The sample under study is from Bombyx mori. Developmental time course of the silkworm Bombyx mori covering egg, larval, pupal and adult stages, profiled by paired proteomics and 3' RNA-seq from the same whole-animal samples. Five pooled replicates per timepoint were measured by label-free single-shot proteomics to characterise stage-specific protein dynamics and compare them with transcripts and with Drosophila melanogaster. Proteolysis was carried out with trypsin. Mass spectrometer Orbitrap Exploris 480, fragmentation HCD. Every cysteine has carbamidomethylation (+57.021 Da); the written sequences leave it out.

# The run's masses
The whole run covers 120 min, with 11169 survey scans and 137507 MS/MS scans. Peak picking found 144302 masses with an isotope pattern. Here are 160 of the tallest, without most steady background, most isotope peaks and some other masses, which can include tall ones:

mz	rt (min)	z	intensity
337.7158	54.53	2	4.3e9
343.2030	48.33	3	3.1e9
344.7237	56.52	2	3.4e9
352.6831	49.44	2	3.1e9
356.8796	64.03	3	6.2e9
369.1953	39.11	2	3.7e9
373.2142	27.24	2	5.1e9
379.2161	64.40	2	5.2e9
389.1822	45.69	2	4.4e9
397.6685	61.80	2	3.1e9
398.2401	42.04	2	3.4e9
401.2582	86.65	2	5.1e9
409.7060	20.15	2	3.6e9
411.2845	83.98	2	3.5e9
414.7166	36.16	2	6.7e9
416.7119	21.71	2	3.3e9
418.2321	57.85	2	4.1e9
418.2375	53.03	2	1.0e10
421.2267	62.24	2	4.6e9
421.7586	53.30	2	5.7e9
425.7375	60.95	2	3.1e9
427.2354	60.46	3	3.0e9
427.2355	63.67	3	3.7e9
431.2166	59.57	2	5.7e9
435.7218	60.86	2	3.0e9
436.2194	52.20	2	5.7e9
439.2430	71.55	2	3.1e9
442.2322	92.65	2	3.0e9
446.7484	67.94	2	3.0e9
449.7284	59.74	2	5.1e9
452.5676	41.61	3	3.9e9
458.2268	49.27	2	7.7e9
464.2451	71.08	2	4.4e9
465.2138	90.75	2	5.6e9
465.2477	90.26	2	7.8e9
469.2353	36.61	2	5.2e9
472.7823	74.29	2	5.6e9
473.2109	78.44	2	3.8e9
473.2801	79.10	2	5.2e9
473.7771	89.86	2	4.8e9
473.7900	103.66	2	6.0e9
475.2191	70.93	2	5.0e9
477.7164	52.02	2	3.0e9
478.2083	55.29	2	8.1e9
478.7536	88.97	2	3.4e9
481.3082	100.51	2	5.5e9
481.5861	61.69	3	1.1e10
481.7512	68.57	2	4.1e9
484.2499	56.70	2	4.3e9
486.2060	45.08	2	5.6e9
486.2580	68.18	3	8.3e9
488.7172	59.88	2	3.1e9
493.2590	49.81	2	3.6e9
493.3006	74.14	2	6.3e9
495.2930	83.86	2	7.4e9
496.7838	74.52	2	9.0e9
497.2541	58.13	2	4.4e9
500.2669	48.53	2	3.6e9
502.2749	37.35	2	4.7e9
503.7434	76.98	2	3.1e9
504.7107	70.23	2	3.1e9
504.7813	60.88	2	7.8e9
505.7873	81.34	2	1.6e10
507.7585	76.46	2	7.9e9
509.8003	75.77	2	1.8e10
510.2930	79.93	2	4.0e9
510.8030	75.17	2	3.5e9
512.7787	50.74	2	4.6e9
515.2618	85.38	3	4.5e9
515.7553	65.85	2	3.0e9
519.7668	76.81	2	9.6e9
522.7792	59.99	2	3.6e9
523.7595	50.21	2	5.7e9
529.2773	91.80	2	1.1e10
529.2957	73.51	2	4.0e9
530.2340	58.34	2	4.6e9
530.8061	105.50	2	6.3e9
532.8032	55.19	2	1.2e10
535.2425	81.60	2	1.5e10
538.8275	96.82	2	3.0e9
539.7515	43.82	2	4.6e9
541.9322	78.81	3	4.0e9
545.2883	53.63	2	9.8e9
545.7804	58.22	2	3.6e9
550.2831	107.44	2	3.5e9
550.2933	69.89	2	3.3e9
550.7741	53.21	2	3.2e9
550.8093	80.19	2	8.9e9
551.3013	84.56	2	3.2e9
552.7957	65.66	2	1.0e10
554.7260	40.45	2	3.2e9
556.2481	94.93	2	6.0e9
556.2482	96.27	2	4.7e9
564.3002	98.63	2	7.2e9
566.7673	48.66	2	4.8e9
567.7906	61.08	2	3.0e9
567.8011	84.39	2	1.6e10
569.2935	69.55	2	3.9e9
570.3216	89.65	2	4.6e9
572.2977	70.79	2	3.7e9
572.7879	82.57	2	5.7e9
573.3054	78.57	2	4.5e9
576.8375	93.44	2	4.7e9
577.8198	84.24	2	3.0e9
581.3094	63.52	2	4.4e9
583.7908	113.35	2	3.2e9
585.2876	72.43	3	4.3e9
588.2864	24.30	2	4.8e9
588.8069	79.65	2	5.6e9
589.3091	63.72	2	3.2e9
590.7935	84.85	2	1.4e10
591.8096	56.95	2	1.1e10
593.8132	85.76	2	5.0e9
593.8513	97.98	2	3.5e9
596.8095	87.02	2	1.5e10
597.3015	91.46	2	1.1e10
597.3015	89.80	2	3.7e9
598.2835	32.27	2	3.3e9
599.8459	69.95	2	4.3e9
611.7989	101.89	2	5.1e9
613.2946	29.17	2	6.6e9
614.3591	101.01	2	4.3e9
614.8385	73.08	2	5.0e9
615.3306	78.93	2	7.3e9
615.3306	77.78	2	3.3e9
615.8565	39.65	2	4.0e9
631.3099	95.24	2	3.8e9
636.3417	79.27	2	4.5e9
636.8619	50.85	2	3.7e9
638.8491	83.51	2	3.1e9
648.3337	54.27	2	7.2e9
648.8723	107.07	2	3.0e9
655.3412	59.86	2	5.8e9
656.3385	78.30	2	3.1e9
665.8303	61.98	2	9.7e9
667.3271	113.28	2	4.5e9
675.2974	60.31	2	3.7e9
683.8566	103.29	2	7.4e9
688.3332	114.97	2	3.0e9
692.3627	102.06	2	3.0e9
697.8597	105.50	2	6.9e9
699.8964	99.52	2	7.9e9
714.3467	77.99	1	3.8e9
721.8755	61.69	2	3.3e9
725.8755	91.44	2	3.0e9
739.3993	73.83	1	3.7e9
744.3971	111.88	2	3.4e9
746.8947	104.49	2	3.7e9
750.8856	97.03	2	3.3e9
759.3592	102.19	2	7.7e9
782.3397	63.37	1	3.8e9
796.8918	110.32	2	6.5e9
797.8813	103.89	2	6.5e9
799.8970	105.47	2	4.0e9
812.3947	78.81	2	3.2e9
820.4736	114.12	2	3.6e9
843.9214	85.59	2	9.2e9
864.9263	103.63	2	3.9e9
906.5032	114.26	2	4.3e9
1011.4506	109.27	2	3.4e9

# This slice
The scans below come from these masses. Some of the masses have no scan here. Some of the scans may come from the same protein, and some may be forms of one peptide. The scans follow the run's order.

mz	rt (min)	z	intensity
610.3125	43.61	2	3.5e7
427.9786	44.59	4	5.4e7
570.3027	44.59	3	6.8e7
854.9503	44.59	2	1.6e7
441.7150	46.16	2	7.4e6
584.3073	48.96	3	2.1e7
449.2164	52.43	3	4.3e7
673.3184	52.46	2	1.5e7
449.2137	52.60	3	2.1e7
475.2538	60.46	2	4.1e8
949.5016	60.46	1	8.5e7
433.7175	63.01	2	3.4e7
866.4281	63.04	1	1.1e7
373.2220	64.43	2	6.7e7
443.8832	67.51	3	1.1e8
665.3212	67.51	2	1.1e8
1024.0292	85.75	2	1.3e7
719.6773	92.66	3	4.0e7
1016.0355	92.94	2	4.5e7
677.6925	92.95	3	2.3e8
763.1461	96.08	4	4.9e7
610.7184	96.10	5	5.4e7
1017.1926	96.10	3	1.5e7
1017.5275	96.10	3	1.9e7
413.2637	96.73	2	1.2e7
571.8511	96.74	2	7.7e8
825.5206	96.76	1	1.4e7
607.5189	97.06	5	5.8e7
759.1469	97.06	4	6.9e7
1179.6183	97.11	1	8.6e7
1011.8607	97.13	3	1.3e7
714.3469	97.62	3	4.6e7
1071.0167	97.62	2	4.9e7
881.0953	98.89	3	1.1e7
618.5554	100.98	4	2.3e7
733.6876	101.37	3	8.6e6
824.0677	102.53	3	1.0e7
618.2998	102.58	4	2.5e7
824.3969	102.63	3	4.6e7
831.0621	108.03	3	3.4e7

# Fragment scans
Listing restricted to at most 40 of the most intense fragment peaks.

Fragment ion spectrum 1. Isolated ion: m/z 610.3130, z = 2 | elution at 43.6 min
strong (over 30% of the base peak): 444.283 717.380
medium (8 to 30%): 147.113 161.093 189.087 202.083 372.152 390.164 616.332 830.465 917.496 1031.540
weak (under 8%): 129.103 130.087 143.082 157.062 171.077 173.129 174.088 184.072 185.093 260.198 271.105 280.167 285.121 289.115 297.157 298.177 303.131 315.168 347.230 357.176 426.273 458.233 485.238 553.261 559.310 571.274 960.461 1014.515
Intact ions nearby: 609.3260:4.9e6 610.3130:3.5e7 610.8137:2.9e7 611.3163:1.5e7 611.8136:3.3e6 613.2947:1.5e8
Best candidate: TSNSLTGDPSIK, probability 99%
What each peak is:
- 444.283: y4
- 717.380: y7
- 161.093: a2
- 830.465: y8
- 917.496: y9
- 189.087: b2
- 616.332: y6
- 202.083: int(SN)
- 1031.540: y10
- 372.152: b4-H2O
- 147.113: y1
- 390.164: b4
- 129.103: y1-H2O
- 260.198: y2
- 426.273: y4-H2O
- 174.088: int(SN-CO)
- 130.087: y1-NH3
- 185.093: int(PS)
- 303.131: b3
- 271.105: int(SNS-H2O)
- 280.167: int(PSI-H2O)
- 184.072: int(SN-H2O)
- 285.121: b3-H2O
- 1014.515: y10-NH3
- 171.077: b2-H2O
- 289.115: int(SNS)
- 347.230: y3
- 298.177: int(PSI)
- 559.310: y5
- 315.168: int(NSL)
- 297.157: int(NSL-H2O)
- 485.238: b5-H2O

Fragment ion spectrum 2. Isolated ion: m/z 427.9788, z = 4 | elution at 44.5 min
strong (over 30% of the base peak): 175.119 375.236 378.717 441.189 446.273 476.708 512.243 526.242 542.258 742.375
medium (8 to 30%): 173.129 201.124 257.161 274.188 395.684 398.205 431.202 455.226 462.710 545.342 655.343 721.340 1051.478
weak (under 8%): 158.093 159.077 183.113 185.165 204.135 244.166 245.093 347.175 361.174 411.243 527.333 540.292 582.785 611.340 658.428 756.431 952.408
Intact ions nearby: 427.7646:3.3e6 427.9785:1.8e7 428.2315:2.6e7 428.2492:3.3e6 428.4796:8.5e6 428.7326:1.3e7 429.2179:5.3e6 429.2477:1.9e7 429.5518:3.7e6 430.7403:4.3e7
Best candidate: ASGDRPHCAVIVATVR, probability 99%
What each peak is:
- 476.708: b9^2
- 446.273: y4
- 526.242: b10^2
- 441.189: b8^2
- 175.119: y1
- 375.236: y3
- 173.129: int(TV-CO)
- 545.342: y5
- 201.124: int(TV)
- 274.188: y2
- 721.340: b7
- 1051.478: b10
- 257.161: y2-NH3
- 158.093: y1-NH3
- 582.785: b11^2
- 527.333: y5-H2O
- 952.408: b9
- 361.174: b7^2
- 183.113: int(TV-H2O)
- 159.077: b2
- 658.428: y6

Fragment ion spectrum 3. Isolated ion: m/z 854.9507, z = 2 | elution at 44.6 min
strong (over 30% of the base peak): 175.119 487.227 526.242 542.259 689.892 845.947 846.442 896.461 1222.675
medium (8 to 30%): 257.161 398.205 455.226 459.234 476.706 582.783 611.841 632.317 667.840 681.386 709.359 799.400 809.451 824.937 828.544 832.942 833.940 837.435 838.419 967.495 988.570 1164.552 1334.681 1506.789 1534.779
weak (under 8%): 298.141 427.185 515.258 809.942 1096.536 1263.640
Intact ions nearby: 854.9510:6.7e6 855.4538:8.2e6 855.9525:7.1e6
Same neutral mass as scan 2, in a different charge state and at about the same time. Recurring here: that scan's b9^2, b10^2, b11^2 and y1.
Best candidate: ASGDRPHCAVIVATVR, probability 99%
What each peak is:
- 846.442: precursor-NH3^2
- 689.892: y12^2
- 175.119: y1
- 1222.675: y11
- 487.227: b5
- 845.947: precursor-H2O^2
- 526.242: b10^2
- 582.783: b11^2
- 632.317: b12^2
- 709.359: b14-H2O^2
- 1534.779: b15
- 476.706: b9^2
- 988.570: y9
- 1506.789: a15
- 681.386: y12-NH3^2
- 611.841: y11^2
- 1164.552: b11
- 828.544: y8
- 257.161: y2-NH3
- 667.840: b13^2
- 459.234: a5
- 1334.681: b13
- 1263.640: b12
Probably co-isolated: EDAPAEEAPAAAAPAGDR (2+, m/z 854.89): y5 515.258, y10 896.461, y11 967.495, y12 1096.536

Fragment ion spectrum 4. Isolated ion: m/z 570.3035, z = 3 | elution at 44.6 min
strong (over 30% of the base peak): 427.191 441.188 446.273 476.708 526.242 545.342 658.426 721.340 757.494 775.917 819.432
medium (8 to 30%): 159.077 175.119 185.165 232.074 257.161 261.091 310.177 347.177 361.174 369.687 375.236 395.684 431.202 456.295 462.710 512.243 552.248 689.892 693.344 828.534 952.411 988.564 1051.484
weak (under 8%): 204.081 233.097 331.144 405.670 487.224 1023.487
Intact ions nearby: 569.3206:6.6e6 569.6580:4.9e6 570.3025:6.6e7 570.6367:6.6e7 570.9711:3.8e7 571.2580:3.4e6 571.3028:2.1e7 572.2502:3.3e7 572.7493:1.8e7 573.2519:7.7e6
The same neutral mass as scan 3, at another charge and at about the same time. Recurring here: that scan's b5, b9^2, b10^2, y1, y8, y9 and y12^2.
Best candidate: ASGDRPHCAVIVATVR, probability 99%
What each peak is:
- 476.708: b9^2
- 658.426: y6
- 545.342: y5
- 441.188: b8^2
- 757.494: y7
- 446.273: y4
- 819.432: y15^2
- 721.340: b7
- 526.242: b10^2
- 775.917: y14^2
- 175.119: y1
- 828.534: y8
- 361.174: b7^2
- 988.564: y9
- 159.077: b2
- 952.411: b9
- 693.344: a7
- 375.236: y3
- 232.074: int(CA)
- 1051.484: b10
- 257.161: y2-NH3
- 689.892: y12^2
- 331.144: int(CAV)
- 204.081: int(CA-CO)
- 487.224: b5
- 1023.487: a10

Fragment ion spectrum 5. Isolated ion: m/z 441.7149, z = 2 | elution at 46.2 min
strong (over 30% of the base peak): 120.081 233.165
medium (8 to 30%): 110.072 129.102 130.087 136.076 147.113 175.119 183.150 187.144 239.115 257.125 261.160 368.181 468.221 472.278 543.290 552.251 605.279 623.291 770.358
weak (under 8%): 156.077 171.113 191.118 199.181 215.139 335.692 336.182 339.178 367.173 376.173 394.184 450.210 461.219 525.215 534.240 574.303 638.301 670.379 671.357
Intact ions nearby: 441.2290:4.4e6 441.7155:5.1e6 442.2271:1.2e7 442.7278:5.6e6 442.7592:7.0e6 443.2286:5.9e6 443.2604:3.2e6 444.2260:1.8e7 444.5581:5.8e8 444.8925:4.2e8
Best candidate: FPICM(ox)AK, probability 99%
What each peak is:
- 120.081: F immonium
- 129.102: y1-H2O
- 147.113: y1
- 368.181: y6^2
- 130.087: y1-NH3
- 525.215: y4
- 638.301: y5
- 336.182: y6-CH4SO^2
- 461.219: y4-CH4SO
- 574.303: y5-CH4SO
- 671.357: y6-CH4SO

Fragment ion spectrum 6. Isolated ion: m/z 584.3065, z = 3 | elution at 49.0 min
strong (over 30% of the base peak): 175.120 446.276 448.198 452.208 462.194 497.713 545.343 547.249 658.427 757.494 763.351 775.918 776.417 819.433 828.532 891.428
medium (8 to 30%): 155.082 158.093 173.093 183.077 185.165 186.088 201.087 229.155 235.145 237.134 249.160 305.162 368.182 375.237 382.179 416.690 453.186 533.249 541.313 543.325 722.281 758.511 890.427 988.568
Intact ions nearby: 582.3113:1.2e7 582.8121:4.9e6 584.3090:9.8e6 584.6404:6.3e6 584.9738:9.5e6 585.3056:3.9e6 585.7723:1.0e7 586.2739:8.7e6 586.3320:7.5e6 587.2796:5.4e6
Compared with scan 4, this peptide measures about 42.01 Da heavier. The peaks in common include that scan's y4, y5, y6, y7, y8, y9, y14^2 and y15^2. Moved by the same mass, divided by the ion's charge: that scan's b2 to 201.087, b7 to 763.351, b7^2 to 382.179, b8^2 to 462.194, b9^2 to 497.713.
Best candidate: (ac)-ASGDRPHCAVIVATVR, probability 90%
What each peak is:
- 658.427: y6
- 545.343: y5
- 497.713: b9^2
- 175.120: y1
- 462.194: b8^2
- 819.433: y15^2
- 776.417: y14^2 isotope
- 775.918: y14^2
- 757.494: y7
- 446.276: y4
- 763.351: b7
- 828.532: y8
- 547.249: b10^2
- 173.093: a2
- 988.568: y9
- 382.179: b7^2
- 183.077: b2-H2O
- 158.093: y1-NH3
- 453.186: b8-H2O^2
- 201.087: b2
- 375.237: y3

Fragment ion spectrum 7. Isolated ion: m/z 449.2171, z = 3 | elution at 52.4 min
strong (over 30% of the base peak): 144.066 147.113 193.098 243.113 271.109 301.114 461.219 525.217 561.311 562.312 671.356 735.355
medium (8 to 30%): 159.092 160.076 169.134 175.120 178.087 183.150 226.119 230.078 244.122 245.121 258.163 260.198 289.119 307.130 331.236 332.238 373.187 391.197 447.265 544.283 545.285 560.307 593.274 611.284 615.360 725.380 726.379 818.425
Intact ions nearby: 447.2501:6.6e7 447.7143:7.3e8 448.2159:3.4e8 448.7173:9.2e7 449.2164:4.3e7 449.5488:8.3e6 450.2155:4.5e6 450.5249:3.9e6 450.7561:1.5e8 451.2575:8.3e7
Best candidate: GYDKFPICM(ox)AK, probability 90%
What each peak is:
- 193.098: a2
- 147.113: y1
- 735.355: y6
- 461.219: y4-CH4SO
- 525.217: y4
- 671.356: y6-CH4SO
- 611.284: b5
- 391.197: int(DKF)
- 818.425: y7-CH4SO
- 593.274: b5-H2O

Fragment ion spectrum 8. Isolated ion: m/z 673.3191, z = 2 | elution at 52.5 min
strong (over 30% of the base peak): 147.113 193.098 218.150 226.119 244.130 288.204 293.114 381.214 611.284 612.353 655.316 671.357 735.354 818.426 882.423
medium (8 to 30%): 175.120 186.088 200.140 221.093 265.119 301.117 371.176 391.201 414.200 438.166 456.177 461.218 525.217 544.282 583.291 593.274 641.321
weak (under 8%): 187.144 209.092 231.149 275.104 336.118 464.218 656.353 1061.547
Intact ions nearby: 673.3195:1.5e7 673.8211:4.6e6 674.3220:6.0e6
Same neutral mass as scan 7, in a different charge state and at about the same time. Shared peaks include scan 7's b5, y1, y4 and y6.
Best candidate: GYDKFPICM(ox)AK, probability 99%
What each peak is:
- 735.354: y6
- 671.357: y6-CH4SO
- 193.098: a2
- 218.150: y2
- 147.113: y1
- 818.426: y7-CH4SO
- 611.284: b5
- 882.423: y7
- 221.093: b2
- 525.217: y4
- 461.218: y4-CH4SO
- 593.274: b5-H2O
- 641.321: precursor-CH4SO^2
- 583.291: a5
- 391.201: int(DKF)
- 371.176: int(PIC)
- 200.140: y2-H2O
- 336.118: b3
- 1061.547: y9-CH4SO
- 464.218: b4

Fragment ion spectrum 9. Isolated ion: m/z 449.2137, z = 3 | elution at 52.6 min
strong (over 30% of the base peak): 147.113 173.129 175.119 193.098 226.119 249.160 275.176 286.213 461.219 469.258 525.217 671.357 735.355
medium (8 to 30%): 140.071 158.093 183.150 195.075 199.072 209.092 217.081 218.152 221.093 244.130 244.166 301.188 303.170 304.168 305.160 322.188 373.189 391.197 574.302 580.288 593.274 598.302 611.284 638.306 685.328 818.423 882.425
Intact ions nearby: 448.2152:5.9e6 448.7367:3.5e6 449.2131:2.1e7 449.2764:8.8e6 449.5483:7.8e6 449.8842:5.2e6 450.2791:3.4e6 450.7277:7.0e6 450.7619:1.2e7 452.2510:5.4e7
Same neutral mass as scan 8, at another charge and at about the same time. The peaks in common include scan 8's b2, b5, y1, y2, y4, y6 and y7.
Best candidate: GYDKFPICM(ox)AK, probability 99%
What each peak is:
- 193.098: a2
- 147.113: y1
- 461.219: y4-CH4SO
- 671.357: y6-CH4SO
- 735.355: y6
- 525.217: y4
- 611.284: b5
- 391.197: int(DKF)
- 593.274: b5-H2O
- 818.423: y7-CH4SO
- 638.306: y5
- 882.425: y7
- 574.302: y5-CH4SO
- 218.152: y2
- 301.188: y3-CH4SO
- 221.093: b2

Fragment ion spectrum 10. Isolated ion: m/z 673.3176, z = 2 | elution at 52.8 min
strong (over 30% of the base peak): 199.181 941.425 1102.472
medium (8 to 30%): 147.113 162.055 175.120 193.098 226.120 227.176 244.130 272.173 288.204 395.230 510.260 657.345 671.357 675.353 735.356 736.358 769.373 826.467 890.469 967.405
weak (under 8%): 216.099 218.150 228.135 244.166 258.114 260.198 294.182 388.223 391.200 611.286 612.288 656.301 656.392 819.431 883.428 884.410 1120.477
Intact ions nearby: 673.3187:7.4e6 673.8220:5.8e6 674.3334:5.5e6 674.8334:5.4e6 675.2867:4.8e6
Same neutral mass as scan 9, at another charge and at about the same time. The peaks in common include scan 9's b5, y1, y2 and y6.
Best candidate: GYDKFPICM(ox)AK, probability 90%
What each peak is:
- 147.113: y1
- 193.098: a2
- 735.356: y6
- 671.357: y6-CH4SO
- 218.150: y2
- 611.286: b5

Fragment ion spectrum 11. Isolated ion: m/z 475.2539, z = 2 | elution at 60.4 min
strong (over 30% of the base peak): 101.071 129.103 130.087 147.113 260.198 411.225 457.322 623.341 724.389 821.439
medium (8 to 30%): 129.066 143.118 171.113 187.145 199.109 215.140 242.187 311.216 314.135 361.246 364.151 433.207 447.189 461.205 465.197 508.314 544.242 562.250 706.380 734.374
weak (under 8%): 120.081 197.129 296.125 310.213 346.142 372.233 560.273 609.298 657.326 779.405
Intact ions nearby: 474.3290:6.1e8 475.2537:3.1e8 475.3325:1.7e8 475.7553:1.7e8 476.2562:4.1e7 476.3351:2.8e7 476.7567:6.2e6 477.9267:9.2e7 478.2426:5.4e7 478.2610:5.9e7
Best candidate: GAPTDFTLK, probability 99%
What each peak is:
- 724.389: y6
- 411.225: y7^2
- 101.071: a2
- 147.113: y1
- 260.198: y2
- 129.103: y1-H2O
- 623.341: y5
- 821.439: y7
- 130.087: y1-NH3
- 171.113: int(PT-CO)
- 129.066: b2
- 361.246: y3
- 508.314: y4
- 314.135: int(PTD)
- 562.250: int(PTDFT)
- 215.140: int(TL)
- 199.109: int(PT)
- 364.151: int(TDF)
- 461.205: int(PTDF)
- 465.197: int(TDFT)
- 242.187: y2-H2O
- 187.145: int(TL-CO)
- 706.380: y6-H2O
- 346.142: int(TDF-H2O)
- 197.129: int(TL-H2O)
- 120.081: F immonium
- 296.125: int(PTD-H2O)

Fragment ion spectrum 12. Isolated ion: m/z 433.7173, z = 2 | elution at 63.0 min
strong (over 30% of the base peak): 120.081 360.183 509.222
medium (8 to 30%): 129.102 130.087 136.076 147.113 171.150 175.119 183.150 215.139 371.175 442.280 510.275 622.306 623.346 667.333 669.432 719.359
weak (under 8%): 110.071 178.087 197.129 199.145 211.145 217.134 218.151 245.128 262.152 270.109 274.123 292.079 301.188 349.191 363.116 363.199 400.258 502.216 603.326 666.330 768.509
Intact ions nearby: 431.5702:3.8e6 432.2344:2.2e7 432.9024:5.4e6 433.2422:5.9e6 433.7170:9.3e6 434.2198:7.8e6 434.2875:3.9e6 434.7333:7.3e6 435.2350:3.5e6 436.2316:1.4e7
Compared with scan 5, the neutral mass is about 16.00 Da lighter. The peaks in common include scan 5's y1. Moved by the same mass, divided by the ion's charge: scan 5's y4 to 509.222, y5 to 622.306, y6^2 to 360.183.
Best candidate: FPICMAK, probability 99%
What each peak is:
- 120.081: F immonium
- 360.183: y6^2
- 509.222: y4
- 622.306: y5
- 719.359: y6
- 183.150: int(PI-CO)
- 129.102: y1-H2O
- 147.113: y1
- 371.175: int(PIC)
- 130.087: y1-NH3
- 349.191: y3
- 217.134: a2
- 218.151: y2
- 363.116: int(CMA)
- 211.145: int(PI)
- 502.216: int(PICM)
- 274.123: int(IC)
- 245.128: b2
- 292.079: int(CM)

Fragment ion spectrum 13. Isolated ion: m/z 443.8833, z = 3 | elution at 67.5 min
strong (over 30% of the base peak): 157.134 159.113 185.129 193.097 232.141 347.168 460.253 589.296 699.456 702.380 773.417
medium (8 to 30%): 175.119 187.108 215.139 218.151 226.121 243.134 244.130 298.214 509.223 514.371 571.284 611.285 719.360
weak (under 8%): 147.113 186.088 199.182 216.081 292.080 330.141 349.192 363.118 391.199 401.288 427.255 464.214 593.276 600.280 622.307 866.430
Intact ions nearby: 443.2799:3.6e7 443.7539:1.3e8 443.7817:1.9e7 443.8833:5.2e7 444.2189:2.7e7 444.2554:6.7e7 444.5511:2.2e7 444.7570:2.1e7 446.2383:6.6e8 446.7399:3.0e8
Relative to scan 9, the neutral mass is about 15.99 Da lighter. Shared peaks include that scan's b5, y1 and y2. Shifted by that mass: that scan's y4 to 509.223, y5 to 622.307, y6 to 719.360, y7 to 866.430.
Best candidate: GYDKFPICMAK, probability 90%
What each peak is:
- 193.097: a2
- 719.360: y6
- 509.223: y4
- 611.285: b5
- 218.151: y2
- 147.113: y1
- 866.430: y7
- 622.307: y5
- 593.276: b5-H2O
- 464.214: b4
- 349.192: y3

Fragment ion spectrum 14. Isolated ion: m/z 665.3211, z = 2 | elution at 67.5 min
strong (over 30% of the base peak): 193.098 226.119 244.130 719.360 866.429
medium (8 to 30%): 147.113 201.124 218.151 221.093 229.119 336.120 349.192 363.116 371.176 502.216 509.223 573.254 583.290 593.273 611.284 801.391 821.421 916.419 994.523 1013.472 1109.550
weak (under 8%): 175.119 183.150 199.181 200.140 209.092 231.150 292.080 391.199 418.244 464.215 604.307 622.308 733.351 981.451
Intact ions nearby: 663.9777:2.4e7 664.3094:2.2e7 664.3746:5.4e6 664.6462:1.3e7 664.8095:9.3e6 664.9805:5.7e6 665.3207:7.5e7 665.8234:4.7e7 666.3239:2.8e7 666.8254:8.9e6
The same neutral mass as scan 13, in a different charge state and at about the same time. The peaks in common include that scan's b5, y1, y2, y3, y4, y5, y6 and y7.
Best candidate: GYDKFPICMAK, probability 99%
What each peak is:
- 719.360: y6
- 193.098: a2
- 866.429: y7
- 244.130: int(DK)
- 509.223: y4
- 611.284: b5
- 371.176: int(PIC)
- 147.113: y1
- 201.124: y2-NH3
- 218.151: y2
- 221.093: b2
- 593.273: b5-H2O
- 1109.550: y9
- 573.254: int(PICMA)
- 502.216: int(PICM)
- 349.192: y3
- 994.523: y8
- 336.120: b3
- 363.116: int(CMA)
- 821.421: b7
- 583.290: a5
- 391.199: int(DKF)
- 622.308: y5
- 981.451: b8
- 464.215: b4
- 292.080: int(CM)
- 200.140: y2-H2O

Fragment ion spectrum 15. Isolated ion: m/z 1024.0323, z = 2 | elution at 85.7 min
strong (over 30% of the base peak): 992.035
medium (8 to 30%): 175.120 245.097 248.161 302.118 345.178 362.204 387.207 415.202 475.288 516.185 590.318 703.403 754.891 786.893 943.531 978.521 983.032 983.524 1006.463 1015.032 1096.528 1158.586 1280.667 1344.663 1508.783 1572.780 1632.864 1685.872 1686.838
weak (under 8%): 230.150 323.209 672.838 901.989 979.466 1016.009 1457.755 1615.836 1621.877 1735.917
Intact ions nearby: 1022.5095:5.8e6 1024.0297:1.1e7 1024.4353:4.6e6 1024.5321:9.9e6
Best candidate: M(ox)PGLPTRPSIYDIDLNTK, probability 90%
What each peak is:
- 992.035: precursor-CH4SO^2
- 362.204: y3
- 475.288: y4
- 248.161: y2
- 1572.780: b14
- 1508.783: b14-CH4SO
- 1344.663: b12
- 786.893: b14^2
- 1280.667: b12-CH4SO
- 1015.032: precursor-H2O^2
- 1632.864: y14
- 415.202: b4
- 703.403: y6
- 245.097: b2
- 590.318: y5
- 387.207: a4
- 345.178: y3-NH3
- 1685.872: b15
- 302.118: b3
- 672.838: b12^2
- 1615.836: y14-NH3
- 1735.917: b16-CH4SO
- 1457.755: b13
- 230.150: y2-H2O
- 901.989: y16^2

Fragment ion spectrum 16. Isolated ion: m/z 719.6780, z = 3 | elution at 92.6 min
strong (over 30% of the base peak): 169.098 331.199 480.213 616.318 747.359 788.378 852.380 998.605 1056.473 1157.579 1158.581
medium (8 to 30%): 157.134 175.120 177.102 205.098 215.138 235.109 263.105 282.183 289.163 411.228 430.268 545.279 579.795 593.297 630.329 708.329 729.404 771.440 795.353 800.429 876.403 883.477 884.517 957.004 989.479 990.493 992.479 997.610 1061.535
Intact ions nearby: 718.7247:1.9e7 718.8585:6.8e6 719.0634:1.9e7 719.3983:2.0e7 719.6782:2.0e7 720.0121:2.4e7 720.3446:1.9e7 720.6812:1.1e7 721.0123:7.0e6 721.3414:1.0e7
Best candidate: LAGPAGYVATEAGFGSDIGM(ox)EK, probability 90%
What each peak is:
- 852.380: y8
- 1158.581: b13
- 788.378: y8-CH4SO
- 480.213: y4
- 1056.473: y10
- 795.353: y7
- 593.297: y5
- 630.329: b7
- 729.404: b8
- 708.329: y6
- 157.134: a2
- 800.429: b9
- 883.477: b10-H2O
Probably co-isolated: KISNVQTIIPALEMANQQR (3+, m/z 718.73): y1 175.120, y4 545.279, y5 616.318, y6 747.359, b7 771.440, y7 876.403, b8 884.517, b9 997.610, y10 1157.579

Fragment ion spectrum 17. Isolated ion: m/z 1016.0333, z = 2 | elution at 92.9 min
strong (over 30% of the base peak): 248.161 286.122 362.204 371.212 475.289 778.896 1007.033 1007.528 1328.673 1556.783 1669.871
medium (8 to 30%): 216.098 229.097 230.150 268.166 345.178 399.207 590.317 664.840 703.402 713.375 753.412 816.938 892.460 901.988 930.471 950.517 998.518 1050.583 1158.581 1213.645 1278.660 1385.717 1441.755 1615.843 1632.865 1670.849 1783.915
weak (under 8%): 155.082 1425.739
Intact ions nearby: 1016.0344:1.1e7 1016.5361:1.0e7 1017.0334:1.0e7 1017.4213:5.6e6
Against scan 15, this peptide measures about 16.00 Da lighter. Recurring here: scan 15's y2, y3, y4, y5, y6, y14 and y16^2. Shifted by that mass, divided by the ion's charge: scan 15's b3 to 286.122, b4 to 399.207, b12 to 1328.673, b12^2 to 664.840, b13 to 1441.755.
Best candidate: MPGLPTRPSIYDIDLNTK, probability 99%
What each peak is:
- 1556.783: b14
- 1328.673: b12
- 1007.528: precursor-NH3^2
- 248.161: y2
- 475.289: y4
- 362.204: y3
- 778.896: b14^2
- 1007.033: precursor-H2O^2
- 371.212: a4
- 1669.871: b15
- 286.122: b3
- 1632.865: y14
- 399.207: b4
- 1783.915: b16
- 703.402: y6
- 268.166: int(PGL)
- 590.317: y5
- 1441.755: b13
- 950.517: y17^2
- 345.178: y3-NH3
- 230.150: y2-H2O
- 664.840: b12^2
- 816.938: y14^2
- 753.412: b7
- 1615.843: y14-NH3
- 1213.645: b11
- 1050.583: b10
- 1278.660: y11
- 901.988: y16^2
- 892.460: b16^2
- 216.098: int(NT)
- 155.082: int(PG)

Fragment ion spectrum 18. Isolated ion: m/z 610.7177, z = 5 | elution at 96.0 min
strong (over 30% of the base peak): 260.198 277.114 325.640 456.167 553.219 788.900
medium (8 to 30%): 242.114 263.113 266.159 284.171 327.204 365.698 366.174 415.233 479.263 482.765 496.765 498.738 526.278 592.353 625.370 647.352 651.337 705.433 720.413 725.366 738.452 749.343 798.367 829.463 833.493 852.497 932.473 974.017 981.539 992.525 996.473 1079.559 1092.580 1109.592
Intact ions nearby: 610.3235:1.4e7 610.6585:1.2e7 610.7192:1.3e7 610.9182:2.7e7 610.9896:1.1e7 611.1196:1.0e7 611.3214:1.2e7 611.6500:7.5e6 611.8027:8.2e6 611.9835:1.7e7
Best candidate: M(ox)HGGGPPVSPGLPLHDVYLQENLDLLHK, probability 90%
What each peak is:
- 456.167: b5
- 277.114: b6^2
- 325.640: b7^2
- 553.219: b6
- 284.171: y2
- 981.539: y8
- 479.263: int(DLLH)
- 852.497: y7
- 625.370: y5
- 749.343: b8
- 242.114: int(SPG)
- 974.017: y16^2
- 1109.592: y9
- 266.159: y2-H2O
- 738.452: y6
- 1092.580: y9-NH3
- 366.174: b8-H2O^2
- 725.366: int(PLHDVY)
- 482.765: y8-NH3^2

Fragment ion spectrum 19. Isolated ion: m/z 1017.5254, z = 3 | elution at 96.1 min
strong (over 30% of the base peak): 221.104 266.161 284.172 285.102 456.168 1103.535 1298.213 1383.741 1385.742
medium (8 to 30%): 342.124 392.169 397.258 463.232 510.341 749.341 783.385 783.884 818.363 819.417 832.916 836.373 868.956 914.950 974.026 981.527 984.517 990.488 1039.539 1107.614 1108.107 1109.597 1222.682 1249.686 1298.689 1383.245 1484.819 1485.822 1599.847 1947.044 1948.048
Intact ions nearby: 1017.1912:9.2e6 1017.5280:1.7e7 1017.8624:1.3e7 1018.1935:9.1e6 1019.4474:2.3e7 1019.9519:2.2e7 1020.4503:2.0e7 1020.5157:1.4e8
Best candidate: M(ox)HGGGPPVSPGLPLHDVYLQENLDLLHK isolated at M+1, probability 90% / MH(ox)GGGPPVSPGLPLHDVYLQENLDLLHK isolated at M+1, probability 10%
What each peak is (top candidate):
- 285.102: b2
- 221.104: b2-CH4SO
- 284.172: y2
- 1383.741: y26^2 isotope
- 456.168: b5
- 1385.742: y11
- 266.161: y2-H2O
- 1103.535: b12
- 1599.847: y13
- 1222.682: y10
- 1108.107: y19^2 isotope
- 510.341: y4
- 342.124: b3
- 1109.597: y9
- 749.341: b8
- 783.884: b16^2 isotope
- 836.373: b9
- 1948.048: y16 isotope
- 397.258: y3
- 974.026: y16^2
- 981.527: y8
- 1383.245: y26^2
- 463.232: int(PLHD)
- 783.385: b16^2
- 1485.822: y12 isotope
- 1484.819: y12
- 1039.539: b12-CH4SO
- 818.363: b9-H2O
- 868.956: y14^2
- 1107.614: y19^2
- 392.169: b5-CH4SO
- 1947.044: y16
- 832.916: b17^2

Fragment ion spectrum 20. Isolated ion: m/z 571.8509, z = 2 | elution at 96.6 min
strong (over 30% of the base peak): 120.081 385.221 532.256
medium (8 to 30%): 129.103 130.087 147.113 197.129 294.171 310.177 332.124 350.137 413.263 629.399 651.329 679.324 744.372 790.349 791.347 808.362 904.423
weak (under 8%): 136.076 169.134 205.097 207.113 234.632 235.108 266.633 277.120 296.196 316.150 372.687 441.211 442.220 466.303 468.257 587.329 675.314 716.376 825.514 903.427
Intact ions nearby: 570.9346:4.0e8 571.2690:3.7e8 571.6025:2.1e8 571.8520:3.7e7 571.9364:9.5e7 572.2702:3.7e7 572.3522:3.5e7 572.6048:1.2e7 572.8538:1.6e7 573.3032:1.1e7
Best candidate: FGIPVVVAVNK, probability 55%
What each peak is:
- 120.081: F immonium
- 147.113: y1
- 129.103: y1-H2O
- 130.087: y1-NH3
- 629.399: y6
- 413.263: y8^2
- 825.514: y8
- 466.303: int(PVVVA)
- 205.097: b2
- 296.196: int(PVV)
Probably co-isolated: RLDM(ox)FELDSFMYK (3+, m/z 570.93): y2 310.177, b3 385.221, b4 532.256, y5 675.314, b5 679.324, y6 790.349, b6 808.362, y7 903.427

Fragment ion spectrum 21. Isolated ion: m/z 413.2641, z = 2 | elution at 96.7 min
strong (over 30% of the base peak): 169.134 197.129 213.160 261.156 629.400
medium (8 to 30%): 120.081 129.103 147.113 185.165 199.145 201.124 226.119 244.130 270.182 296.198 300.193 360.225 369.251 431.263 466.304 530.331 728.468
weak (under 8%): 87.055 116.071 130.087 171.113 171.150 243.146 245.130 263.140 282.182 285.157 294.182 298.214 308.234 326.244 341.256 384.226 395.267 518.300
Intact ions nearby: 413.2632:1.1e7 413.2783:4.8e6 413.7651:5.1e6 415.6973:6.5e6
Best candidate: PVVVAVNK, probability 99%
What each peak is:
- 169.134: a2
- 197.129: b2
- 629.400: y6
- 261.156: y2
- 129.103: y1-H2O
- 270.182: int(VVA)
- 530.331: y5
- 431.263: y4
- 296.198: b3
- 728.468: y7
- 360.225: y3
- 147.113: y1
- 369.251: int(VVVA)
- 199.145: int(VV)
- 466.304: b5
- 244.130: y2-NH3
- 130.087: y1-NH3
- 171.150: int(VV-CO)
- 171.113: int(VA)
- 395.267: b4
- 243.146: y2-H2O
- 298.214: int(VVV)
- 285.157: int(AVN)
- 87.055: N immonium
- 384.226: int(VAVN)

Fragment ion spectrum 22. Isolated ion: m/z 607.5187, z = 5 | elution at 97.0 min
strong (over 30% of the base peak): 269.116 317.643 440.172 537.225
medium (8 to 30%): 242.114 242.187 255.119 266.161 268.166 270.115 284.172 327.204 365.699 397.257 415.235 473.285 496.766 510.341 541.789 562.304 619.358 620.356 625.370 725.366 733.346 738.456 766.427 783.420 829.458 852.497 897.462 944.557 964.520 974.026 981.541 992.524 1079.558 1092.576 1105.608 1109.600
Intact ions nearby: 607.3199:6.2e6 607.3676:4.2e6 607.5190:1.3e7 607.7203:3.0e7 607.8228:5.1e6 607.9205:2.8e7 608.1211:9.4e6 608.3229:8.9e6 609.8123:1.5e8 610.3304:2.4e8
Against scan 18, the neutral mass is about 15.99 Da lighter. The peaks in common include that scan's y2, y5, y6, y7, y8, y9 and y16^2. Moved by the same mass, divided by the ion's charge: scan 18's b5 to 440.172, b6 to 537.225, b6^2 to 269.116, b7^2 to 317.643, b8 to 733.346.
Best candidate: MHGGGPPVSPGLPLHDVYLQENLDLLHK, probability 90%
What each peak is:
- 269.116: b6^2
- 440.172: b5
- 317.643: b7^2
- 537.225: b6
- 284.172: y2
- 733.346: b8
- 981.541: y8
- 625.370: y5
- 852.497: y7
- 242.114: int(SPG)
- 266.161: y2-H2O
- 1092.576: y9-NH3
- 738.456: y6
- 1109.600: y9
- 510.341: y4
- 268.166: int(PGL)
- 974.026: y16^2
- 397.257: y3
- 964.520: y8-NH3
- 562.304: int(PLHDV)
- 725.366: int(PLHDVY)

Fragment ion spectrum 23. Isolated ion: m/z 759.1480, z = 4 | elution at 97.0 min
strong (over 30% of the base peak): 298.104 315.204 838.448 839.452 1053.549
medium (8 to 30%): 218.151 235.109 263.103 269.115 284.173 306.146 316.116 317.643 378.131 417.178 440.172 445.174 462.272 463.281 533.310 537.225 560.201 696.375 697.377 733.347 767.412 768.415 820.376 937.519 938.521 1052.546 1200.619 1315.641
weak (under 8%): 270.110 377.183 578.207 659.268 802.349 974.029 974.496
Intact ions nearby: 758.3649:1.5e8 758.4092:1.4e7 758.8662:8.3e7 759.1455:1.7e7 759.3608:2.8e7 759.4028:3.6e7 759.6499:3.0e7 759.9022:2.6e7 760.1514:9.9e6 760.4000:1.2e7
Same neutral mass as scan 22, at another charge and at about the same time. Shared peaks include scan 22's b5, b6, b6^2, b7^2, b8, y2 and y16^2.
Best candidate: MHGGGPPVSPGLPLHDVYLQENLDLLHK, probability 90%
What each peak is:
- 269.115: b6^2
- 317.643: b7^2
- 537.225: b6
- 440.172: b5
- 733.347: b8
- 284.173: y2
- 820.376: b9
- 974.029: y16^2
Probably co-isolated: EADFDVAAYAFPAK (2+, m/z 757.86): y2 218.151, y3 315.204, b3 316.116, y4 462.272, y5 533.310, b5 578.207, y6 696.375, y7 767.412, y8 838.448, y9 937.519, y10 1052.546

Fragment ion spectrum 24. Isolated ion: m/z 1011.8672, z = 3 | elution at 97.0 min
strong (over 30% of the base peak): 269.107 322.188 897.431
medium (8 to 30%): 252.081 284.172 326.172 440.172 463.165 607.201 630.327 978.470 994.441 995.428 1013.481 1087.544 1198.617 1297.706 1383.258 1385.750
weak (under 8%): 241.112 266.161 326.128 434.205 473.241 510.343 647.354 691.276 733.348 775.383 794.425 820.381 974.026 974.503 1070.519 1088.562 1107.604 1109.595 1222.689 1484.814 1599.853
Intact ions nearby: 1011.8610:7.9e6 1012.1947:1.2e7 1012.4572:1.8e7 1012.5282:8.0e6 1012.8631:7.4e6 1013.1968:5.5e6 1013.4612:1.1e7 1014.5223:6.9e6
The same neutral mass as scan 23, in a different charge state and at about the same time. Shared peaks include that scan's b5, b8, b9, y2 and y16^2.
Best candidate: MHGGGPPVSPGLPLHDVYLQENLDLLHK, probability 90%
What each peak is:
- 269.107: b2
- 284.172: y2
- 1087.544: b12
- 440.172: b5
- 1297.706: y23^2
- 1385.750: y11
- 266.161: y2-H2O
- 241.112: a2
- 326.128: b3
- 820.381: b9
- 775.383: b16^2
- 1222.689: y10
- 1599.853: y13
- 1107.604: y19^2
- 733.348: b8
- 510.343: y4
- 1109.595: y9
- 1484.814: y12
- 974.026: y16^2

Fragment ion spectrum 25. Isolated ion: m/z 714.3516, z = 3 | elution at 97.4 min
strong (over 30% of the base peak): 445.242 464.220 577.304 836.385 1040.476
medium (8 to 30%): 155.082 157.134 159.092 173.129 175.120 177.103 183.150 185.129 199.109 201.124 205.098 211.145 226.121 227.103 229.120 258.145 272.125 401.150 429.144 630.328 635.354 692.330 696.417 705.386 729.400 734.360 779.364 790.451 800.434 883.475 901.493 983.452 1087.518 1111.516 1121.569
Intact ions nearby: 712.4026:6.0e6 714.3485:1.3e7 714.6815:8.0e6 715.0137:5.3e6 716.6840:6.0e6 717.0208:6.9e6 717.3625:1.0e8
Against scan 16, this peptide measures about 15.98 Da lighter. Shared peaks include that scan's b7, b8 and b9. Moved by the same mass: scan 16's y7 to 779.364, y8 to 836.385, y10 to 1040.476.
Best candidate: LAGPAGYVATEAGFGSDIGMEK, probability 90%
What each peak is:
- 836.385: y8
- 1040.476: y10
- 464.220: y4
- 577.304: y5
- 201.124: int(DI-CO)
- 779.364: y7
- 983.452: y9
- 729.400: b8
- 1111.516: y11
- 630.328: b7
- 692.330: y6
- 157.134: a2
- 177.103: int(GF-CO)
- 883.475: b10-H2O
- 800.434: b9
- 229.120: int(DI)
- 155.082: int(GP)
- 226.121: int(AGP)
- 185.129: b2
- 258.145: y2-H2O
- 205.098: int(GF)

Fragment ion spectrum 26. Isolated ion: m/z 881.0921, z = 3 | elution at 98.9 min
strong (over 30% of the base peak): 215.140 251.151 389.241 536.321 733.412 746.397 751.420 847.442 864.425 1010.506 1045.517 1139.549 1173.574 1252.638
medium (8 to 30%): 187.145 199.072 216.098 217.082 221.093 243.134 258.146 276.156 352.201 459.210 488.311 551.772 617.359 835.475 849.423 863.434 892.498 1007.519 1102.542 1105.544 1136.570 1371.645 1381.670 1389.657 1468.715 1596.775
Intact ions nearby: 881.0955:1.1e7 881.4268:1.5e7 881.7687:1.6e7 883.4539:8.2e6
Best candidate: IHTIASQMYGASEIEYTEEVLEK, probability 99%
What each peak is:
- 1010.506: y8
- 1139.549: y9
- 751.420: b7
- 847.442: y7
- 1252.638: y10
- 389.241: y3
- 215.140: int(TI)
- 251.151: b2
- 746.397: y6
- 733.412: b7-H2O
- 536.321: b5
- 1045.517: b9
- 1173.574: b11
- 1102.542: b10
- 217.082: int(SE)
- 187.145: int(TI-CO)
- 488.311: y4
- 243.134: int(EI)
- 1468.715: y12
- 276.156: y2
- 352.201: b3
- 617.359: y5
- 1389.657: b13
- 199.072: int(SE-H2O)
- 216.098: int(SQ)
- 459.210: int(SEIE)
- 551.772: b10^2
- 1371.645: b13-H2O
- 1596.775: y14
- 221.093: int(YG)
- 258.146: y2-H2O
- 1381.670: y11

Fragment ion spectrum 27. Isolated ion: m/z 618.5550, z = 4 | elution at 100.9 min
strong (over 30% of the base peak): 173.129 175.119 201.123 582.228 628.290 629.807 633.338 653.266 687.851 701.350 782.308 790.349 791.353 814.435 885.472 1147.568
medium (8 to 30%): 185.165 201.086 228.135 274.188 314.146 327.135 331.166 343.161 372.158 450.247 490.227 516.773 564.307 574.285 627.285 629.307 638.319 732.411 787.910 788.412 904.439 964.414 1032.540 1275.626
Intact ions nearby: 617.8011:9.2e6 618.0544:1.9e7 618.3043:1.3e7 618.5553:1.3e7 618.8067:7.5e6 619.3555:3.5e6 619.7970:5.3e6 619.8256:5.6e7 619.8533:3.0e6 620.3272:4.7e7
Best candidate: HGNDSAAELSLVQDFALHNGAFR isolated at M+2, probability 99%
What each peak is:
- 782.308: b8
- 701.350: y6
- 653.266: b7
- 582.228: b6
- 1147.568: y10
- 175.119: y1
- 201.123: int(LS)
- 814.435: y7
- 629.807: y11-NH3^2
- 173.129: int(LS-CO)
- 687.851: y12^2
- 885.472: y8
- 1032.540: y9
- 964.414: b10-H2O
- 1275.626: y11
- 629.307: y11-H2O^2
- 638.319: y11^2
- 788.412: y14^2 isotope
- 201.086: int(AE)
- 787.910: y14^2
- 516.773: y9^2
- 574.285: y10^2
- 450.247: y4
- 228.135: int(VQ)
- 343.161: int(VQD)
- 327.135: b7^2

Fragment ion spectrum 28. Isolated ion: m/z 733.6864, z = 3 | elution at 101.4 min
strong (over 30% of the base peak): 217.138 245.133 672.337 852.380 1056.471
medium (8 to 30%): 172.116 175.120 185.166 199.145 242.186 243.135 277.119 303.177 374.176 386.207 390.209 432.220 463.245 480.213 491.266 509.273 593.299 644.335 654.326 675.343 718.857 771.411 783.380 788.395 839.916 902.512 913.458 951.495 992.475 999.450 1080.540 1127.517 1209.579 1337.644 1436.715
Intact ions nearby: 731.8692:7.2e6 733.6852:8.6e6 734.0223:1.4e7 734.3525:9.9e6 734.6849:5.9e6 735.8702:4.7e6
Best candidate: (ac)-LAGPAGYVATEAGFGSDIGM(ox)EK, probability 35%
What each peak is:
- 672.337: b7
- 852.380: y8
- 1056.471: y10
- 771.411: b8
- 480.213: y4
- 992.475: y10-CH4SO
- 509.273: b6
- 1127.517: y11
- 593.299: y5
- 199.145: a2
- 654.326: b7-H2O
- 999.450: y9
- 491.266: b6-H2O

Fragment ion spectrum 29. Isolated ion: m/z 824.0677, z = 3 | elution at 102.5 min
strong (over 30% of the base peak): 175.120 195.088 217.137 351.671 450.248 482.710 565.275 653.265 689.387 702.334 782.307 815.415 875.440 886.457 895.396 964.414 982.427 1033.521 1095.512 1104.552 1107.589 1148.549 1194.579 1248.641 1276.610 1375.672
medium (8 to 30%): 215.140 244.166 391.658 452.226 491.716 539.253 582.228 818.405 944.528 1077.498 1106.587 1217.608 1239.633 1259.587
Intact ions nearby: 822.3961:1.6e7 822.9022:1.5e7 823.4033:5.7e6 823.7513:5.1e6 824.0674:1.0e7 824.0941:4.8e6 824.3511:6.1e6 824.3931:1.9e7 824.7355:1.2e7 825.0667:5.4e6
Best candidate: HGNDSAAELSLVQDFALHN(deam)GAFR, probability 99%
What each peak is:
- 450.248: y4
- 565.275: y5
- 782.307: b8
- 702.334: y6
- 1276.610: y11
- 1148.549: y10
- 964.414: b10-H2O
- 815.415: y7
- 175.120: y1
- 482.710: b10-H2O^2
- 982.427: b10
- 351.671: y6^2
- 886.457: y8
- 1033.521: y9
- 653.265: b7
- 195.088: b2
- 1095.512: b11
- 1375.672: y12
- 895.396: b9
- 1194.579: b12
- 1077.498: b11-H2O
- 1259.587: y11-NH3
- 539.253: b11-H2O^2
- 582.228: b6
- 491.716: b10^2
- 391.658: b8^2

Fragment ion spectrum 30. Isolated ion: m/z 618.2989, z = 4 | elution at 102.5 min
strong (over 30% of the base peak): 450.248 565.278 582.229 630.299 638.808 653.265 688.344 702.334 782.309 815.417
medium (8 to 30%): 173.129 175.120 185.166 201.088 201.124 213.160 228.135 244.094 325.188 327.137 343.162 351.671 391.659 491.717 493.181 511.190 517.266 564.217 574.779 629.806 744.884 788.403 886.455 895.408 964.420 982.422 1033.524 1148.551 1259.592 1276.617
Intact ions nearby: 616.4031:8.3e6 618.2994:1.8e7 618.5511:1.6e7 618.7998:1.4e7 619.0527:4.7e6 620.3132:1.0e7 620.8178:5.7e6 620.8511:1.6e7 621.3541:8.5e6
The same neutral mass as scan 29, at another charge and at about the same time. The peaks in common include scan 29's y5, y6, y6^2, y7, y8, y9, y10 and y11.
Best candidate: HGNDSAAELSLVQDFALHN(deam)GAFR, probability 99%
What each peak is:
- 782.309: b8
- 653.265: b7
- 702.334: y6
- 565.278: y5
- 582.229: b6
- 450.248: y4
- 688.344: y12^2
- 630.299: y11-NH3^2
- 815.417: y7
- 638.808: y11^2
- 201.124: int(LS)
- 964.420: b10-H2O
- 886.455: y8
- 1148.551: y10
- 173.129: int(LS-CO)
- 629.806: y11-H2O^2
- 1276.617: y11
- 788.403: y14^2
- 1033.524: y9
- 574.779: y10^2
- 201.088: int(AE)
- 175.120: y1
- 564.217: b6-H2O
- 185.166: int(LV-CO)
- 351.671: y6^2
- 228.135: int(VQ)
- 744.884: y13^2
- 511.190: b5
- 517.266: y9^2
- 244.094: int(QD)
- 982.422: b10
- 343.162: y6-NH3^2
- 491.717: b10^2
- 327.137: b7^2
- 493.181: b5-H2O
- 213.160: int(LV)
- 391.659: b8^2
- 1259.592: y11-NH3

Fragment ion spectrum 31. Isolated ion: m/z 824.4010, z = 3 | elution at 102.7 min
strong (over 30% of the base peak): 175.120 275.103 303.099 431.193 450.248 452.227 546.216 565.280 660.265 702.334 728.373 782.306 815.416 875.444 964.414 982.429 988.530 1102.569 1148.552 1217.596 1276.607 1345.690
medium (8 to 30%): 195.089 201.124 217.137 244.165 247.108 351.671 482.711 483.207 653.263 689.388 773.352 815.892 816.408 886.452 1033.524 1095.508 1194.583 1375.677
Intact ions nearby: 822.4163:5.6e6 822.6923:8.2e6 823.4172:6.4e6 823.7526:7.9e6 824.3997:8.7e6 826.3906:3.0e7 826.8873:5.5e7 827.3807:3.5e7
Best candidate: HGNDSAAELSLVQDFALHN(deam)GAFR isolated at M+1, probability 90%
What each peak is:
- 450.248: y4
- 565.280: y5
- 175.120: y1
- 782.306: b8
- 702.334: y6
- 1276.607: y11
- 815.416: y7
- 964.414: b10-H2O
- 982.429: b10
- 1148.552: y10
- 1033.524: y9
- 886.452: y8
- 653.263: b7
- 482.711: b10-H2O^2
- 195.089: b2
- 201.124: int(LS)
- 1095.508: b11
- 1194.583: b12
- 1375.677: y12
- 351.671: y6^2
- 483.207: b10-NH3^2

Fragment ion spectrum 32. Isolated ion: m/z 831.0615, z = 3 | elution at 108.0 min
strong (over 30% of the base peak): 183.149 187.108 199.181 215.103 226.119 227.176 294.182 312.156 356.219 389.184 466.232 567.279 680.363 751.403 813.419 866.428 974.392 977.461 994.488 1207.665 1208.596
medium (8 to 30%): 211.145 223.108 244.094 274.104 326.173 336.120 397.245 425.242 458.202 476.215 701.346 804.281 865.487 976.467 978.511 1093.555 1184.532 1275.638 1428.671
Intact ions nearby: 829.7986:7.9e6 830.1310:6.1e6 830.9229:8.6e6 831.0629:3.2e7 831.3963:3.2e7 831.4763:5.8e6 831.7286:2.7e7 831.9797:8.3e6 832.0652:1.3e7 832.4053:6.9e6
Best candidate: HGNDSAAELSLVQDFALHNGAFR and a sodium ion in place of a proton (+21.982 Da), position not fixed by the fragments, probability 40%
What each peak is:
- 701.346: y6
- 804.281: b8
- 1275.638: y11

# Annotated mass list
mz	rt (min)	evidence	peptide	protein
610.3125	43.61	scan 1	TSNSLTGDPSIK	C-1-tetrahydrofolate synthase, cytoplasmic (A0A8R1WIE0)
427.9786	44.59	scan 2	ASGDRPHCAVIVATVR	C-1-tetrahydrofolate synthase, cytoplasmic (A0A8R1WIE0)
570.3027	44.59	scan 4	ASGDRPHCAVIVATVR	C-1-tetrahydrofolate synthase, cytoplasmic (A0A8R1WIE0)
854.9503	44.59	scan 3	ASGDRPHCAVIVATVR	C-1-tetrahydrofolate synthase, cytoplasmic (A0A8R1WIE0)
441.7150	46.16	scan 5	FPICM(ox)AK	C-1-tetrahydrofolate synthase, cytoplasmic (A0A8R1WIE0)
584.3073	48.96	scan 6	(ac)-ASGDRPHCAVIVATVR	C-1-tetrahydrofolate synthase, cytoplasmic (A0A8R1WIE0)
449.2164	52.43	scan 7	GYDKFPICM(ox)AK	C-1-tetrahydrofolate synthase, cytoplasmic (A0A8R1WIE0)
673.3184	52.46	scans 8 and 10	GYDKFPICM(ox)AK	C-1-tetrahydrofolate synthase, cytoplasmic (A0A8R1WIE0)
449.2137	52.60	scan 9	GYDKFPICM(ox)AK	C-1-tetrahydrofolate synthase, cytoplasmic (A0A8R1WIE0)
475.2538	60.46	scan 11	GAPTDFTLK	C-1-tetrahydrofolate synthase, cytoplasmic (A0A8R1WIE0)
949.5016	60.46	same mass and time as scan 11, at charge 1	GAPTDFTLK	C-1-tetrahydrofolate synthase, cytoplasmic (A0A8R1WIE0)
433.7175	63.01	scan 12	FPICMAK	C-1-tetrahydrofolate synthase, cytoplasmic (A0A8R1WIE0)
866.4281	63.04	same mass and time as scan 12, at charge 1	FPICMAK	C-1-tetrahydrofolate synthase, cytoplasmic (A0A8R1WIE0)
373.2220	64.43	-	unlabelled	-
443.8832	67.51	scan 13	GYDKFPICMAK	C-1-tetrahydrofolate synthase, cytoplasmic (A0A8R1WIE0)
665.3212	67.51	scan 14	GYDKFPICMAK	C-1-tetrahydrofolate synthase, cytoplasmic (A0A8R1WIE0)
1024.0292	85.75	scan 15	M(ox)PGLPTRPSIYDIDLNTK	C-1-tetrahydrofolate synthase, cytoplasmic (A0A8R1WIE0)
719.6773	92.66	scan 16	LAGPAGYVATEAGFGSDIGM(ox)EK	C-1-tetrahydrofolate synthase, cytoplasmic (A0A8R1WIE0)
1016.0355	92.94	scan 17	MPGLPTRPSIYDIDLNTK	C-1-tetrahydrofolate synthase, cytoplasmic (A0A8R1WIE0)
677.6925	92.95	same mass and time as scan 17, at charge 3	MPGLPTRPSIYDIDLNTK	C-1-tetrahydrofolate synthase, cytoplasmic (A0A8R1WIE0)
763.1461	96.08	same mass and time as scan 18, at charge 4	M(ox)HGGGPPVSPGLPLHDVYLQENLDLLHK	C-1-tetrahydrofolate synthase, cytoplasmic (A0A8R1WIE0)
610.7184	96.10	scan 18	M(ox)HGGGPPVSPGLPLHDVYLQENLDLLHK	C-1-tetrahydrofolate synthase, cytoplasmic (A0A8R1WIE0)
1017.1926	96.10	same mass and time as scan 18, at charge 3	M(ox)HGGGPPVSPGLPLHDVYLQENLDLLHK	C-1-tetrahydrofolate synthase, cytoplasmic (A0A8R1WIE0)
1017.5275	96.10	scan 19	M(ox)HGGGPPVSPGLPLHDVYLQENLDLLHK isolated at M+1 (site uncertain)	C-1-tetrahydrofolate synthase, cytoplasmic (A0A8R1WIE0)
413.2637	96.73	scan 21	PVVVAVNK	C-1-tetrahydrofolate synthase, cytoplasmic (A0A8R1WIE0)
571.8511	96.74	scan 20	FGIPVVVAVNK (uncertain)	C-1-tetrahydrofolate synthase, cytoplasmic (A0A8R1WIE0), if the peptide is right
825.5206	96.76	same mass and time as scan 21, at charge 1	PVVVAVNK	C-1-tetrahydrofolate synthase, cytoplasmic (A0A8R1WIE0)
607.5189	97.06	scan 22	MHGGGPPVSPGLPLHDVYLQENLDLLHK	C-1-tetrahydrofolate synthase, cytoplasmic (A0A8R1WIE0)
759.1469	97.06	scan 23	MHGGGPPVSPGLPLHDVYLQENLDLLHK	C-1-tetrahydrofolate synthase, cytoplasmic (A0A8R1WIE0)
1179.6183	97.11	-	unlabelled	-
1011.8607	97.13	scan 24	MHGGGPPVSPGLPLHDVYLQENLDLLHK	C-1-tetrahydrofolate synthase, cytoplasmic (A0A8R1WIE0)
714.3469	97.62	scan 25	LAGPAGYVATEAGFGSDIGMEK	C-1-tetrahydrofolate synthase, cytoplasmic (A0A8R1WIE0)
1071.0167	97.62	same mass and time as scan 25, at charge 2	LAGPAGYVATEAGFGSDIGMEK	C-1-tetrahydrofolate synthase, cytoplasmic (A0A8R1WIE0)
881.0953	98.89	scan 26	IHTIASQMYGASEIEYTEEVLEK	C-1-tetrahydrofolate synthase, cytoplasmic (A0A8R1WIE0)
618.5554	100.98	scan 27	HGNDSAAELSLVQDFALHNGAFR isolated at M+2	C-1-tetrahydrofolate synthase, cytoplasmic (A0A8R1WIE0)
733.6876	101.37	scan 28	(ac)-LAGPAGYVATEAGFGSDIGM(ox)EK (only a guess)	C-1-tetrahydrofolate synthase, cytoplasmic (A0A8R1WIE0), if the peptide is right
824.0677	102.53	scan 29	HGNDSAAELSLVQDFALHN(deam)GAFR	C-1-tetrahydrofolate synthase, cytoplasmic (A0A8R1WIE0)
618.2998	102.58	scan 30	HGNDSAAELSLVQDFALHN(deam)GAFR	C-1-tetrahydrofolate synthase, cytoplasmic (A0A8R1WIE0)
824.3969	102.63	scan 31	HGNDSAAELSLVQDFALHN(deam)GAFR isolated at M+1	C-1-tetrahydrofolate synthase, cytoplasmic (A0A8R1WIE0)
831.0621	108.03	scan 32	HGNDSAAELSLVQDFALHNGAFR plus a sodium ion in place of a proton (+21.982 Da), site not determined (only a guess)	C-1-tetrahydrofolate synthase, cytoplasmic (A0A8R1WIE0), if the peptide is right

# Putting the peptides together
- Scans 1, 2, 3, 4, 5, 6, 7, 8, 9, 10, 11, 12, 13, 14, 15, 16, 17, 18, 19, 21, 22, 23, 24, 25, 26, 27, 29, 30 and 31: 11 peptides of C-1-tetrahydrofolate synthase, cytoplasmic (101743494, A0A8R1WIE0). These scans cover residues 656-677, 685-700, 704-731, 749-779, 824-846, 854-885 and 908-925 of its 933 residues. Scans 20, 28 and 32 may belong here too.